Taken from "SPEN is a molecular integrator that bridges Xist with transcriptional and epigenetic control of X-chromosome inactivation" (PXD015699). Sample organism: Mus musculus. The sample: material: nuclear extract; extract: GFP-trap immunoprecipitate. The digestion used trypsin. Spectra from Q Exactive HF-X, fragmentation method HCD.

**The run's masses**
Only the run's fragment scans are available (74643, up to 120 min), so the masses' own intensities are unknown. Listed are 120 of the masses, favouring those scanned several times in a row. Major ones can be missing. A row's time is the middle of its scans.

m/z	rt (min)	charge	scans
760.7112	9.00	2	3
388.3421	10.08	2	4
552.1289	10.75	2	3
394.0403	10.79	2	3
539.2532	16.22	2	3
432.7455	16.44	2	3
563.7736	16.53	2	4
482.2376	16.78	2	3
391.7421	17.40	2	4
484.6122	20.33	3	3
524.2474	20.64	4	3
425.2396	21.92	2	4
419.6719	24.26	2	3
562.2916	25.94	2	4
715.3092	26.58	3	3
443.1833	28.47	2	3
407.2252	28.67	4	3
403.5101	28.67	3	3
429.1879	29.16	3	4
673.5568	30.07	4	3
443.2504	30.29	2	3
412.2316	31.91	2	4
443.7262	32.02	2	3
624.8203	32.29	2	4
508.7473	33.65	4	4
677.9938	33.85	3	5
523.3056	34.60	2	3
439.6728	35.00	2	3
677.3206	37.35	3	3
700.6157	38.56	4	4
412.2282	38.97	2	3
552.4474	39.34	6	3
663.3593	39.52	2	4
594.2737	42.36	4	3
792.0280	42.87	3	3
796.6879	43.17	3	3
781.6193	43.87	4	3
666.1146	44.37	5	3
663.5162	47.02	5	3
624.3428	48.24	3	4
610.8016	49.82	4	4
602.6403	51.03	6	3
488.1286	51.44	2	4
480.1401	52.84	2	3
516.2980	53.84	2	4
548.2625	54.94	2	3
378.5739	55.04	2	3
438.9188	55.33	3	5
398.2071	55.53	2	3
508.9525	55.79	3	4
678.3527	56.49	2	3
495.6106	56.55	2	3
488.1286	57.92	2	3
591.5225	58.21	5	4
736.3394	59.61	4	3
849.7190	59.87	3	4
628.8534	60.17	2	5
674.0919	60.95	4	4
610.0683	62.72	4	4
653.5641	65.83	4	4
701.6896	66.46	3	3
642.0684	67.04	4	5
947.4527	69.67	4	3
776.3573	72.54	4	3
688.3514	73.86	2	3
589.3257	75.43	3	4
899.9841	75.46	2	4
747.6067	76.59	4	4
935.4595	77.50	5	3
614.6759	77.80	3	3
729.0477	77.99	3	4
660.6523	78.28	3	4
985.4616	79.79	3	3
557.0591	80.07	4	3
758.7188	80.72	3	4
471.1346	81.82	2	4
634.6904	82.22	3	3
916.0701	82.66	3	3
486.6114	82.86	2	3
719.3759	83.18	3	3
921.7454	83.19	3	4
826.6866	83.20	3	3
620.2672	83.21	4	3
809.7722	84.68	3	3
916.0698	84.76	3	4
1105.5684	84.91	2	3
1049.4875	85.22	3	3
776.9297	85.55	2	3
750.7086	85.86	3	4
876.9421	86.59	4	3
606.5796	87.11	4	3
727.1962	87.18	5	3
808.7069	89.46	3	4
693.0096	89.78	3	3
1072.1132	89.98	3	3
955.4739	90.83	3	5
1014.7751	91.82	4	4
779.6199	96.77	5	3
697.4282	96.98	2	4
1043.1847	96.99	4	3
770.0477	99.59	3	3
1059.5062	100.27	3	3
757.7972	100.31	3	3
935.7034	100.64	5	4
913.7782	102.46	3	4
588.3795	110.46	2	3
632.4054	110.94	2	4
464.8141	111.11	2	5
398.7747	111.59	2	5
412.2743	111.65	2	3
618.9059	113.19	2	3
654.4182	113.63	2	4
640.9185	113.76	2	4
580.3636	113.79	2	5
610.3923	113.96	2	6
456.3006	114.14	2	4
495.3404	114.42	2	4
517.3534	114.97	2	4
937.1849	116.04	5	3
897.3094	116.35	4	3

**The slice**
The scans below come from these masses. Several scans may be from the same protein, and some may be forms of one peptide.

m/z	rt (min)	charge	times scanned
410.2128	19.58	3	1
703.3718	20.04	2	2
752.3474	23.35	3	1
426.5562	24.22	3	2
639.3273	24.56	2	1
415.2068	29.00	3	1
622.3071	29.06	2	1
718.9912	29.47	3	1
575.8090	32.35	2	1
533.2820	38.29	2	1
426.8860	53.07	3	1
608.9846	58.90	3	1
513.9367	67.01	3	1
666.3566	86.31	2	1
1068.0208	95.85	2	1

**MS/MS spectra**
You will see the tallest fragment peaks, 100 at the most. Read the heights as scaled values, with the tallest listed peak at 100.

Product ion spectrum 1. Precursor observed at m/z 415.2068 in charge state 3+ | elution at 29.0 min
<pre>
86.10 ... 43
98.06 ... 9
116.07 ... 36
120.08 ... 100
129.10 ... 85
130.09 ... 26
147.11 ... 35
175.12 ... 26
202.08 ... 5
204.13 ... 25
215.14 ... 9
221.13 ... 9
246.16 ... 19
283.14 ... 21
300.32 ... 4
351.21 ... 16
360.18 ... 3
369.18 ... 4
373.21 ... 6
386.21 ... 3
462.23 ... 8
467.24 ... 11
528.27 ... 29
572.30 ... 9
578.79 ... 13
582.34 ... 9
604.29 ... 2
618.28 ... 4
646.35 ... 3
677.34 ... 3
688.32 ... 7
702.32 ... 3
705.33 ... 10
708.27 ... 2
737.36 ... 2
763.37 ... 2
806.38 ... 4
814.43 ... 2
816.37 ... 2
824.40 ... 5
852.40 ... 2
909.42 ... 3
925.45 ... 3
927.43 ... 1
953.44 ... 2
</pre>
Peptide candidates:
  STSREGFQFGK	very high, 99%
From: E3 SUMO-protein ligase RanBP2 (Ranbp2, Q9ERU9)
Fragment ions: [(147.11, "y1"), (204.13, "y2"), (351.21, "y3"), (528.27, "y9++"), (578.79, "y10++"), (618.28, "b6"), (129.10, "y1-H2O"), (130.09, "y1-NH3"), (462.23, "y4-NH3"), (120.08, "F immonium")]

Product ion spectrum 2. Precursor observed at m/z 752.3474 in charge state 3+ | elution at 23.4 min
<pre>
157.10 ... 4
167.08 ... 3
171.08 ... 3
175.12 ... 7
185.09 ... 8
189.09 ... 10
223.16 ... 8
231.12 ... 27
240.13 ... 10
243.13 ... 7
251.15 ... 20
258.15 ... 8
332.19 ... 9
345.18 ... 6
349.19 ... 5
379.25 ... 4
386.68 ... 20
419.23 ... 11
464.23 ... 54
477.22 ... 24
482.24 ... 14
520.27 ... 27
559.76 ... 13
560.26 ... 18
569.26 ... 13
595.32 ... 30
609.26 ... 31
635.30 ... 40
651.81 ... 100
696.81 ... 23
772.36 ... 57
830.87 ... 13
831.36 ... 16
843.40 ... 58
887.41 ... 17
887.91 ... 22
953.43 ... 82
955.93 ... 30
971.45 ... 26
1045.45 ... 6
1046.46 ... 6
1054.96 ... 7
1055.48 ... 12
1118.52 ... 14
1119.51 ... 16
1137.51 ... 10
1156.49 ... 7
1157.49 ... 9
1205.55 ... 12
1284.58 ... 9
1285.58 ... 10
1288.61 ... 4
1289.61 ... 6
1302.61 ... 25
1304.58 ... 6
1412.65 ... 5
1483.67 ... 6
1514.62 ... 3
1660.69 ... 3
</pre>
Peptide candidates:
  SEKHLENDPSFQAHDTSGQK	very high, 99%
From: E3 SUMO-protein ligase RanBP2 (Ranbp2, Q9ERU9)
Fragment ions: [(332.19, "y3"), (419.23, "y4"), (520.27, "y5"), (635.30, "y6"), (772.36, "y7"), (386.68, "y7++"), (843.40, "y8"), (971.45, "y9"), (1118.52, "y10"), (559.76, "y10++"), (1205.55, "y11"), (1302.61, "y12"), (651.81, "y12++"), (830.87, "y15++"), (887.41, "y16++"), (955.93, "y17++"), (345.18, "b3"), (482.24, "b4"), (595.32, "b5"), (953.43, "b8"), (477.22, "b8++"), (1137.51, "b10"), (569.26, "b10++"), (1284.58, "b11"), (1412.65, "b12"), (1483.67, "b13"), (1054.96, "b19++"), (258.15, "y2-NH3"), (1285.58, "y12-NH3"), (464.23, "b4-H2O"), (1119.51, "b10-H2O"), (560.26, "b10-H2O++"), (1046.46, "b19-NH3++"), (189.09, "a2"), (157.10, "int PS-CO"), (167.08, "int PS-H2O"), (185.09, "int PS"), (223.16, "int HL-CO"), (243.13, "int LE"), (251.15, "int HL"), (379.25, "int KHL"), (887.91, "y16++ M+1")]

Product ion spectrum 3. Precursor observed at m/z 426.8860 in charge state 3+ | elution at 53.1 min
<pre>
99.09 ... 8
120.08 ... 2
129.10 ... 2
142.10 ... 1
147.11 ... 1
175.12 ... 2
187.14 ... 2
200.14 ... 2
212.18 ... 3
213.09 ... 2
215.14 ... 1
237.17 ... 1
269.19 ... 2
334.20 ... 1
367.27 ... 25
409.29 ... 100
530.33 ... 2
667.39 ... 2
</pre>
Peptide candidates:
  ITPDMTLQTMK	low, 60%
From: E3 SUMO-protein ligase RanBP2 (Ranbp2, Q9ERU9), if the peptide is right
Fragment ions: [(147.11, "y1"), (215.14, "b2"), (129.10, "y1-H2O"), (187.14, "a2")]

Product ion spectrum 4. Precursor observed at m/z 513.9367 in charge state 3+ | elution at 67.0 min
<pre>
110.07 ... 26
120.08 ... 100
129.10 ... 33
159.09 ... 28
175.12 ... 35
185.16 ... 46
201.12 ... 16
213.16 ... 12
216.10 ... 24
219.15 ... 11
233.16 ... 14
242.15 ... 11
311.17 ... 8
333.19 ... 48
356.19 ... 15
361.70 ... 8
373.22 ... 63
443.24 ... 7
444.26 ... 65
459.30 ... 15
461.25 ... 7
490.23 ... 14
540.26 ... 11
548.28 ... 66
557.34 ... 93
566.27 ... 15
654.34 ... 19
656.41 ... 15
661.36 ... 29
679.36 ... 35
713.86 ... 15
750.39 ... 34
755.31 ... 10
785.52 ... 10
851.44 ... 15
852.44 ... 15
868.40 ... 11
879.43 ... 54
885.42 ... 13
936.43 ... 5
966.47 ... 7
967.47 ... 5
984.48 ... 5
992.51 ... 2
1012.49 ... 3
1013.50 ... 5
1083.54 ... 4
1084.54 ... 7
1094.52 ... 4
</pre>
Peptide candidates:
  LFRFDAEISQWK	very high, 99%
From: E3 SUMO-protein ligase RanBP2 (Ranbp2, Q9ERU9)
Fragment ions: [(333.19, "y2"), (461.25, "y3"), (548.28, "y4"), (661.36, "y5"), (713.86, "y11++"), (679.36, "b5"), (750.39, "b6"), (879.43, "b7"), (992.51, "b8"), (129.10, "y1-H2O"), (443.24, "y3-H2O"), (233.16, "a2"), (851.44, "a7"), (566.27, "int FRFD"), (120.08, "F immonium"), (159.09, "W immonium"), (852.44, "a7 M+1")]

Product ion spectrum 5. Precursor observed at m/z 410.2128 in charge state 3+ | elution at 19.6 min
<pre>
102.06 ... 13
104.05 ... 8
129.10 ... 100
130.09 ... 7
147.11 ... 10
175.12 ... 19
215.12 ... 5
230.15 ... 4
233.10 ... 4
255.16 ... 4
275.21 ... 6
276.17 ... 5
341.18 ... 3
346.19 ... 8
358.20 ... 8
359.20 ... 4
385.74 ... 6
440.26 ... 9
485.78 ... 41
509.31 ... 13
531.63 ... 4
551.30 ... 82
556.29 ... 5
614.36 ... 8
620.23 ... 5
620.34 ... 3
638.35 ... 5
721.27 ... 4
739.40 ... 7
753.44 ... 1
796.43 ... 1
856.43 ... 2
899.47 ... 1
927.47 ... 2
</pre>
Peptide candidates:
  TKEMTESFKK	very high, 99%
From: E3 SUMO-protein ligase RanBP2 (Ranbp2, Q9ERU9)
Fragment ions: [(147.11, "y1"), (275.21, "y2"), (509.31, "y4"), (255.16, "y4++"), (638.35, "y5"), (739.40, "y6"), (230.15, "b2"), (359.20, "b3"), (129.10, "y1-H2O"), (130.09, "y1-NH3"), (620.34, "y5-H2O"), (341.18, "b3-H2O"), (102.06, "E immonium"), (104.05, "M immonium")]

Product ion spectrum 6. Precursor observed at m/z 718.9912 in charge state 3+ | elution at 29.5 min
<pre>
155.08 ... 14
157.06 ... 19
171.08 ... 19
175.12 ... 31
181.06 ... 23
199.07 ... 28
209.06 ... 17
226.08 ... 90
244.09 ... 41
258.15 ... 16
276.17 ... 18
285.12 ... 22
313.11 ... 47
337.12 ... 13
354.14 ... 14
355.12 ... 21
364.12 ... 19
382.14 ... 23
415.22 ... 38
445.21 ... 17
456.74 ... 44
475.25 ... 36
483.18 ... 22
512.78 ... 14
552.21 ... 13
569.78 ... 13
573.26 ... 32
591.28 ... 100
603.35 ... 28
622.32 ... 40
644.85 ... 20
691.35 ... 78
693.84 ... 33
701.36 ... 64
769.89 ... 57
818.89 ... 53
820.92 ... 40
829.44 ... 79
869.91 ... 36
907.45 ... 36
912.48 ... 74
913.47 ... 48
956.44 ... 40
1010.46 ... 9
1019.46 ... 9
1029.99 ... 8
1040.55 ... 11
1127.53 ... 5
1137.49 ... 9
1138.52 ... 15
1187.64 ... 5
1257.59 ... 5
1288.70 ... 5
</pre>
Peptide candidates:
  ENSSTSYTFKT(ph)PEKAQEK	very high, 99%
From: E3 SUMO-protein ligase RanBP2 (Ranbp2, Q9ERU9)
Fragment ions: [(475.25, "y4"), (829.44, "y7"), (415.22, "y7++"), (1010.46, "y8"), (569.78, "y9++"), (693.84, "y11++"), (818.89, "y13++"), (956.44, "y16++"), (244.09, "b2"), (573.26, "b10++"), (258.15, "y2-H2O"), (912.48, "y8-H3PO4"), (456.74, "y8-H3PO4++"), (1187.64, "y10-H3PO4"), (1288.70, "y11-H3PO4"), (644.85, "y11-H3PO4++"), (769.89, "y13-H3PO4++"), (907.45, "y16-H3PO4++"), (226.08, "b2-H2O"), (313.11, "b3-H2O")]

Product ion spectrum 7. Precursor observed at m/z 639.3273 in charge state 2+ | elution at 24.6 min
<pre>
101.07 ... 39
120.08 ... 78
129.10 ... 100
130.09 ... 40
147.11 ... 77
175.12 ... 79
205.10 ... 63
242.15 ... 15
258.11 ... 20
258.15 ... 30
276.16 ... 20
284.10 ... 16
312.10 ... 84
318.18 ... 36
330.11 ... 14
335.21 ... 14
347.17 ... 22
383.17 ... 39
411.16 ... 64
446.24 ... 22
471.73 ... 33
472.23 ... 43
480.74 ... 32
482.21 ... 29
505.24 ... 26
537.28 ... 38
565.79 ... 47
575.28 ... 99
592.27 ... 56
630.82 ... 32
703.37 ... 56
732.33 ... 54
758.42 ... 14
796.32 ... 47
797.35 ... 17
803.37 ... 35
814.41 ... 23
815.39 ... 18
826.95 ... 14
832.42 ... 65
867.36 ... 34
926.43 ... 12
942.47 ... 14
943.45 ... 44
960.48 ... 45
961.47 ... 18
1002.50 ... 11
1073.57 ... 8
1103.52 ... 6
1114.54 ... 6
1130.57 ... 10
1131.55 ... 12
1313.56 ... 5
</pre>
Peptide candidates:
  FGIQEKGNQEK	very high, 99%
From: E3 SUMO-protein ligase RanBP2 (Ranbp2, Q9ERU9)
Fragment ions: [(147.11, "y1"), (276.16, "y2"), (832.42, "y7"), (960.48, "y8"), (480.74, "y8++"), (1073.57, "y9"), (537.28, "y9++"), (1130.57, "y10"), (565.79, "y10++"), (205.10, "b2"), (318.18, "b3"), (446.24, "b4"), (575.28, "b5"), (703.37, "b6"), (1002.50, "b9"), (1131.55, "b10"), (129.10, "y1-H2O"), (130.09, "y1-NH3"), (258.15, "y2-H2O"), (814.41, "y7-H2O"), (815.39, "y7-NH3"), (942.47, "y8-H2O"), (943.45, "y8-NH3"), (471.73, "y8-H2O++"), (472.23, "y8-NH3++"), (1114.54, "b10-NH3"), (630.82, "p-NH3++"), (242.15, "int IQ"), (258.11, "int QE"), (101.07, "Q immonium"), (120.08, "F immonium")]

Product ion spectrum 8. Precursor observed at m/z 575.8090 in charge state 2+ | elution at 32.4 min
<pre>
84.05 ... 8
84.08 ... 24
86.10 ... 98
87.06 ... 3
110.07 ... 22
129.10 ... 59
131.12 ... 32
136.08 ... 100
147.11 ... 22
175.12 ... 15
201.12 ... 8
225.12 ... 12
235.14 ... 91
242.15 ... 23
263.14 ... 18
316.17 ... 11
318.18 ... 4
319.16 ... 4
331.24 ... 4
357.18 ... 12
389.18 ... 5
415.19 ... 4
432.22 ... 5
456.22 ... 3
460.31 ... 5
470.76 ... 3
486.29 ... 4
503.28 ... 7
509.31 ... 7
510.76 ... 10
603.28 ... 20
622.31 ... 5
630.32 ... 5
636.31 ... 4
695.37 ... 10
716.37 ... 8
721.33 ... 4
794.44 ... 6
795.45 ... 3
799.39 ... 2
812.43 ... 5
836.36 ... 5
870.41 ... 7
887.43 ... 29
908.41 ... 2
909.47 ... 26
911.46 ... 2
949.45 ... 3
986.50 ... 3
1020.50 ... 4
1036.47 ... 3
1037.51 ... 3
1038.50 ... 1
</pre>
Peptide candidates:
  LQDVADSFKK	very high, 99%
From: E3 SUMO-protein ligase RanBP2 (Ranbp2, Q9ERU9)
Fragment ions: [(147.11, "y1"), (509.31, "y4"), (695.37, "y6"), (794.44, "y7"), (909.47, "y8"), (242.15, "b2"), (357.18, "b3"), (129.10, "y1-H2O"), (1020.50, "y9-NH3"), (510.76, "y9-NH3++"), (225.12, "b2-NH3"), (986.50, "b9-H2O"), (84.05, "Q-NH3 immonium"), (84.08, "K-NH3 immonium"), (86.10, "L/I immonium")]

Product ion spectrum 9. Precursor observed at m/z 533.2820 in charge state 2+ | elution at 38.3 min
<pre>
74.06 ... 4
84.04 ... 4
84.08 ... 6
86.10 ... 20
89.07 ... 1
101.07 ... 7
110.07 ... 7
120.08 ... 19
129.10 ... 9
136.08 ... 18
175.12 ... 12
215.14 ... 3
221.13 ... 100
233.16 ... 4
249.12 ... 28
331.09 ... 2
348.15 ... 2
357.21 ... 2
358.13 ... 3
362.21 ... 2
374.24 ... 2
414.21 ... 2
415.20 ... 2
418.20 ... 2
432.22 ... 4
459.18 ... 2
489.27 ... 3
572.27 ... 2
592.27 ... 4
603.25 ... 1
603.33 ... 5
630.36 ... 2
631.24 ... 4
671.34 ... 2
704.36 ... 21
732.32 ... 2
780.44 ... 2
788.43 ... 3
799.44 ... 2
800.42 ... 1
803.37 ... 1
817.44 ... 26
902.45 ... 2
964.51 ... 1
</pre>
Peptide candidates:
  TFLTNDQVK	very high, 99%
From: E3 SUMO-protein ligase RanBP2 (Ranbp2, Q9ERU9)
Fragment ions: [(374.24, "y3"), (489.27, "y4"), (704.36, "y6"), (817.44, "y7"), (964.51, "y8"), (249.12, "b2"), (362.21, "b3"), (129.10, "y1-H2O"), (357.21, "y3-NH3"), (799.44, "y7-H2O"), (800.42, "y7-NH3"), (803.37, "b7-NH3"), (74.06, "a1"), (221.13, "a2"), (215.14, "int LT"), (459.18, "int TNDQ"), (84.04, "Q-NH3 immonium"), (84.08, "K-NH3 immonium"), (86.10, "L/I immonium"), (101.07, "Q immonium"), (120.08, "F immonium")]

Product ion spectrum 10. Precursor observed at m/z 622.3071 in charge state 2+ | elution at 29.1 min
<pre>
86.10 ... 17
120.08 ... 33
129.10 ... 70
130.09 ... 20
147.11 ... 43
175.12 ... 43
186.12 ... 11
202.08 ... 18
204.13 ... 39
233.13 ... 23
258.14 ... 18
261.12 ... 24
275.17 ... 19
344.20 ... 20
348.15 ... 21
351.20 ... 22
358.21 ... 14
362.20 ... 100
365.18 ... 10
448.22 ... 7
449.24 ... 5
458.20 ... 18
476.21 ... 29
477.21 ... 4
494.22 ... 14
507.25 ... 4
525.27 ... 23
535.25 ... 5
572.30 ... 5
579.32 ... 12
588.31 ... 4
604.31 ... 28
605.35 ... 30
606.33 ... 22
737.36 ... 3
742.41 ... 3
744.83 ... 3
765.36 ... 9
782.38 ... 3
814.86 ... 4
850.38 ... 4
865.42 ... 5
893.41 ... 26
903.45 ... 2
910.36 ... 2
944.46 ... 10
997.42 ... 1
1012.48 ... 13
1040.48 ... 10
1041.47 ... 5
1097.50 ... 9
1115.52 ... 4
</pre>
Same neutral mass as scan 1, in a different charge state and at about the same time. Shared peaks include that scan's y1, y2 and y3.
Peptide candidates:
  STSREGFQFGK	high, 90%
From: E3 SUMO-protein ligase RanBP2 (Ranbp2, Q9ERU9)
Fragment ions: [(147.11, "y1"), (204.13, "y2"), (351.20, "y3"), (765.36, "b7"), (893.41, "b8"), (1040.48, "b9"), (1097.50, "b10"), (129.10, "y1-H2O"), (130.09, "y1-NH3"), (186.12, "y2-H2O"), (737.36, "a7"), (865.42, "a8"), (1012.48, "a9"), (120.08, "F immonium")]

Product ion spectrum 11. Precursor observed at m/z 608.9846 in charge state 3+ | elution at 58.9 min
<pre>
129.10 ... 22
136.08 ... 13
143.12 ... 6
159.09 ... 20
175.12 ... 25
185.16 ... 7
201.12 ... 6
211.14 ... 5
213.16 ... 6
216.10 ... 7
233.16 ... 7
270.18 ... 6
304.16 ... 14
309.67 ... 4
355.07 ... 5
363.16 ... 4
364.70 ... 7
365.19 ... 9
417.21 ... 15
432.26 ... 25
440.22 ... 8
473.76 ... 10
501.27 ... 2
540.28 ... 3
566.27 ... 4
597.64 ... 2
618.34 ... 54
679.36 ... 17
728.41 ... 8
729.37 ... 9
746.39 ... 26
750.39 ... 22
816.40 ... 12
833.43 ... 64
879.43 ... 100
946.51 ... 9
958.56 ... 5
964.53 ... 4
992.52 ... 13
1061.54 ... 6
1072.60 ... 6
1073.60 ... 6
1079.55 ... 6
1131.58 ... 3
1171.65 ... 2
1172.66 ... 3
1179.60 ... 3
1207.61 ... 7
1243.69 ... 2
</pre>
Relative to scan 4, the neutral mass is about 285.14 Da heavier. The peaks in common include that scan's b5, b6, b7 and b8. Moved by the same mass: scan 4's y2 to 618.34 (y4 here), y3 to 746.39 (y5 here), y4 to 833.43 (y6 here), y5 to 946.51 (y7 here).
Peptide candidates:
  LFRFDAEISQWKER	very high, 99%
From: E3 SUMO-protein ligase RanBP2 (Ranbp2, Q9ERU9)
Fragment ions: [(175.12, "y1"), (304.16, "y2"), (432.26, "y3"), (618.34, "y4"), (309.67, "y4++"), (746.39, "y5"), (833.43, "y6"), (417.21, "y6++"), (946.51, "y7"), (473.76, "y7++"), (679.36, "b5"), (750.39, "b6"), (879.43, "b7"), (440.22, "b7++"), (992.52, "b8"), (1079.55, "b9"), (540.28, "b9++"), (1207.61, "b10"), (729.37, "y5-NH3"), (364.70, "y5-H2O++"), (365.19, "y5-NH3++"), (816.40, "y6-NH3"), (1061.54, "b9-H2O"), (233.16, "a2"), (964.53, "a8"), (201.12, "int IS"), (216.10, "int SQ"), (566.27, "int FRFD"), (159.09, "W immonium")]

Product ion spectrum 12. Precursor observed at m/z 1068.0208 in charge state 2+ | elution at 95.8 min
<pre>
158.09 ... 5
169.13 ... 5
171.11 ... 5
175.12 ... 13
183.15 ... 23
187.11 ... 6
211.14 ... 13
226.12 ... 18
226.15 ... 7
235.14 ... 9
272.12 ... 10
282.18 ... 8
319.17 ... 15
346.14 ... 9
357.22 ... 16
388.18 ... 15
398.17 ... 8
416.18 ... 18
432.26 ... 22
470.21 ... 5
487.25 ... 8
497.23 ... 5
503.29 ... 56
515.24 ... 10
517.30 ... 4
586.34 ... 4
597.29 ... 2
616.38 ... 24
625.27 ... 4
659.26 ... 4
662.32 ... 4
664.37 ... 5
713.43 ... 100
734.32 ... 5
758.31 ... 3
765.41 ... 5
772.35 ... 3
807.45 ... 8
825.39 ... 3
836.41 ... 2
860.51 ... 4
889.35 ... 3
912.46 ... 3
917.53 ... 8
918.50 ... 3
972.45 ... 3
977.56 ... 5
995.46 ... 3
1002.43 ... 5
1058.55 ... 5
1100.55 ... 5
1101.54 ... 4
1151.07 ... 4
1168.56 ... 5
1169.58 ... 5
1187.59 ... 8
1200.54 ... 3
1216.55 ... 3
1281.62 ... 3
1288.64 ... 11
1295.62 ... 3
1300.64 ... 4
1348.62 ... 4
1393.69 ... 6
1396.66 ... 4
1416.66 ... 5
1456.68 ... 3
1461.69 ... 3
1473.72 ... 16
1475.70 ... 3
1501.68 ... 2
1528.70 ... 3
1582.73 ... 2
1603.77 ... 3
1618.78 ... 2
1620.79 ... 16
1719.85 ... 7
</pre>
Peptide candidates:
  N(deam)GSGVVFGQTSSTFTFADLAK	high, 85%
From: E3 SUMO-protein ligase RanBP2 (Ranbp2, Q9ERU9)
Fragment ions: [(517.30, "y5"), (664.37, "y6"), (765.41, "y7"), (1100.55, "y10"), (1187.59, "y11"), (1288.64, "y12"), (1473.72, "y14"), (1620.79, "y15"), (1719.85, "y16"), (416.18, "b5"), (515.24, "b6"), (662.32, "b7"), (1169.58, "y11-H2O"), (1456.68, "y14-NH3"), (1603.77, "y15-NH3"), (398.17, "b5-H2O"), (497.23, "b6-H2O"), (388.18, "a5"), (487.25, "a6")]

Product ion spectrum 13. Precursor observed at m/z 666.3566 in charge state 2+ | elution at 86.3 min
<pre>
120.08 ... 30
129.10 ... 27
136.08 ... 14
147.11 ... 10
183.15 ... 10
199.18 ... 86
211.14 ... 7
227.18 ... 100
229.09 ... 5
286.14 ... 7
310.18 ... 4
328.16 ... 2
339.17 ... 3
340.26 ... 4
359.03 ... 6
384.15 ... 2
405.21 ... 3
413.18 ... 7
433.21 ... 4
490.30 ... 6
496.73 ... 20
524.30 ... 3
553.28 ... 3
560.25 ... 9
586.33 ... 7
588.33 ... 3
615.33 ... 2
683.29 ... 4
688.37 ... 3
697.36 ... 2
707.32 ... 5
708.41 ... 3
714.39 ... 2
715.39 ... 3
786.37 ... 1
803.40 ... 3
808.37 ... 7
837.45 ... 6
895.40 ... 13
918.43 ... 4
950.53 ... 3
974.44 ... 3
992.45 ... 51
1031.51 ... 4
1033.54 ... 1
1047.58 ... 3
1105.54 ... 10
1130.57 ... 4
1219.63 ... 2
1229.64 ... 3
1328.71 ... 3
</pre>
Peptide candidates:
  LLLPSTFFCYK	very high, 99%
From: E3 SUMO-protein ligase RanBP2 (Ranbp2, Q9ERU9)
Fragment ions: [(147.11, "y1"), (310.18, "y2"), (413.18, "y3"), (560.25, "y4"), (707.32, "y5"), (808.37, "y6"), (895.40, "y7"), (992.45, "y8"), (496.73, "y8++"), (1105.54, "y9"), (553.28, "y9++"), (227.18, "b2"), (340.26, "b3"), (129.10, "y1-H2O"), (974.44, "y8-H2O"), (199.18, "a2"), (183.15, "int LP-CO"), (211.14, "int LP"), (286.14, "int PST"), (433.21, "int PSTF"), (683.29, "int PSTFFC"), (120.08, "F immonium"), (136.08, "Y immonium")]

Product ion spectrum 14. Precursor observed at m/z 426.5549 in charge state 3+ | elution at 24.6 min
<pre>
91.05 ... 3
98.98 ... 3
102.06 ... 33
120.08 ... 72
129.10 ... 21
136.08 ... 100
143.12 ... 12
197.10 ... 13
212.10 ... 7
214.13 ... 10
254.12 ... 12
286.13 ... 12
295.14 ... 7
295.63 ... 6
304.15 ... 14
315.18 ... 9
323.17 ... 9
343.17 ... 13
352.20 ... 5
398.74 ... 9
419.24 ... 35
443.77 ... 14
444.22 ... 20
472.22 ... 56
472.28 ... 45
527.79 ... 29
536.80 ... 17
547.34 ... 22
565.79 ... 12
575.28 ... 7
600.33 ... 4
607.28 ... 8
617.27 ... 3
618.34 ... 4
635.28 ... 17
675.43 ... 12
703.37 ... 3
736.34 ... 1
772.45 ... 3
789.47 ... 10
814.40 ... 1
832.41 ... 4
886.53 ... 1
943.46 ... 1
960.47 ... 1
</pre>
The same neutral mass as scan 7, at another charge and at about the same time. Shared peaks include scan 7's b5, b6, y7, y8 and y10++.
Peptide candidates:
  FGIQEKGNQEK	high, 90%
From: E3 SUMO-protein ligase RanBP2 (Ranbp2, Q9ERU9)
Fragment ions: [(832.41, "y7"), (960.47, "y8"), (565.79, "y10++"), (575.28, "b5"), (703.37, "b6"), (129.10, "y1-H2O"), (814.40, "y7-H2O"), (102.06, "E immonium"), (120.08, "F immonium")]

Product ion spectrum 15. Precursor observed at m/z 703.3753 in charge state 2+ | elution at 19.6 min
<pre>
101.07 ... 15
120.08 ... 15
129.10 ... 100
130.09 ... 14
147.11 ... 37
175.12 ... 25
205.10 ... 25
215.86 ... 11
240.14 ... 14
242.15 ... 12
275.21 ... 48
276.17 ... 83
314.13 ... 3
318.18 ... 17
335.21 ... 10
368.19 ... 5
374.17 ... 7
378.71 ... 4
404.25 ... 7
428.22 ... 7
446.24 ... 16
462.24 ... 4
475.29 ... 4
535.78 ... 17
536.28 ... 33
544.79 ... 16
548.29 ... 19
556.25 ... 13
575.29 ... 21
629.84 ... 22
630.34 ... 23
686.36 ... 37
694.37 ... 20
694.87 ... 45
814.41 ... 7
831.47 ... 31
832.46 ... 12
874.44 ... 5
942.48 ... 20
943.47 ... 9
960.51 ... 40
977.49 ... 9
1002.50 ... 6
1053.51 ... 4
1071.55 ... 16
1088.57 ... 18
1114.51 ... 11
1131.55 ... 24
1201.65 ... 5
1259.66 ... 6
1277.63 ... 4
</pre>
Compared with scan 14, the neutral mass is about 128.09 Da heavier. Shared peaks include that scan's b5. Moved by the same mass, divided by the ion's charge: scan 14's y7 to 960.51 (y8 here), y8 to 1088.57 (y9 here), y10++ to 629.84 (y11++ here).
Peptide candidates:
  FGIQEKGNQEKK	very high, 99%
From: E3 SUMO-protein ligase RanBP2 (Ranbp2, Q9ERU9)
Fragment ions: [(147.11, "y1"), (275.21, "y2"), (404.25, "y3"), (831.47, "y7"), (960.51, "y8"), (1088.57, "y9"), (544.79, "y9++"), (1201.65, "y10"), (629.84, "y11++"), (205.10, "b2"), (318.18, "b3"), (446.24, "b4"), (575.29, "b5"), (874.44, "b8"), (1002.50, "b9"), (1131.55, "b10"), (129.10, "y1-H2O"), (130.09, "y1-NH3"), (1071.55, "y9-NH3"), (535.78, "y9-H2O++"), (536.28, "y9-NH3++"), (686.36, "b6-NH3"), (1114.51, "b10-NH3"), (694.37, "p-H2O++"), (694.87, "p-NH3++"), (242.15, "int IQ"), (428.22, "int GIQE"), (101.07, "Q immonium"), (120.08, "F immonium")]

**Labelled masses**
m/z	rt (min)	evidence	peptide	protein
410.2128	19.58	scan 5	TKEMTESFKK	Ranbp2
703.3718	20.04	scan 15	FGIQEKGNQEKK	Ranbp2
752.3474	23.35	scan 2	SEKHLENDPSFQAHDTSGQK	Ranbp2
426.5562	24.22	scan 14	FGIQEKGNQEK	Ranbp2
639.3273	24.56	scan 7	FGIQEKGNQEK	Ranbp2
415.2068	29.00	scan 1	STSREGFQFGK	Ranbp2
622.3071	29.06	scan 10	STSREGFQFGK	Ranbp2
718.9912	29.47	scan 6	ENSSTSYTFKT(ph)PEKAQEK	Ranbp2
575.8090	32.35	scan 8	LQDVADSFKK	Ranbp2
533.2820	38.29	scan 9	TFLTNDQVK	Ranbp2
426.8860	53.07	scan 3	ITPDMTLQTMK (uncertain)	Ranbp2, if the peptide is right
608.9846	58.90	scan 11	LFRFDAEISQWKER	Ranbp2
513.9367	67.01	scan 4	LFRFDAEISQWK	Ranbp2
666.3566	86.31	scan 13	LLLPSTFFCYK	Ranbp2
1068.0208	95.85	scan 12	N(deam)GSGVVFGQTSSTFTFADLAK	Ranbp2

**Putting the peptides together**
- Scans 1, 2, 4, 5, 6, 7, 8, 9, 10, 11, 12, 13, 14 and 15: 12 peptides of E3 SUMO-protein ligase RanBP2 (Ranbp2, Q9ERU9). These scans cover residues 1737-1800, 1879-1892, 2019-2027, 2262-2271, 2440-2457, 2488-2498 and 2855-2864 of its 3053 residues. Scan 3 may belong here too.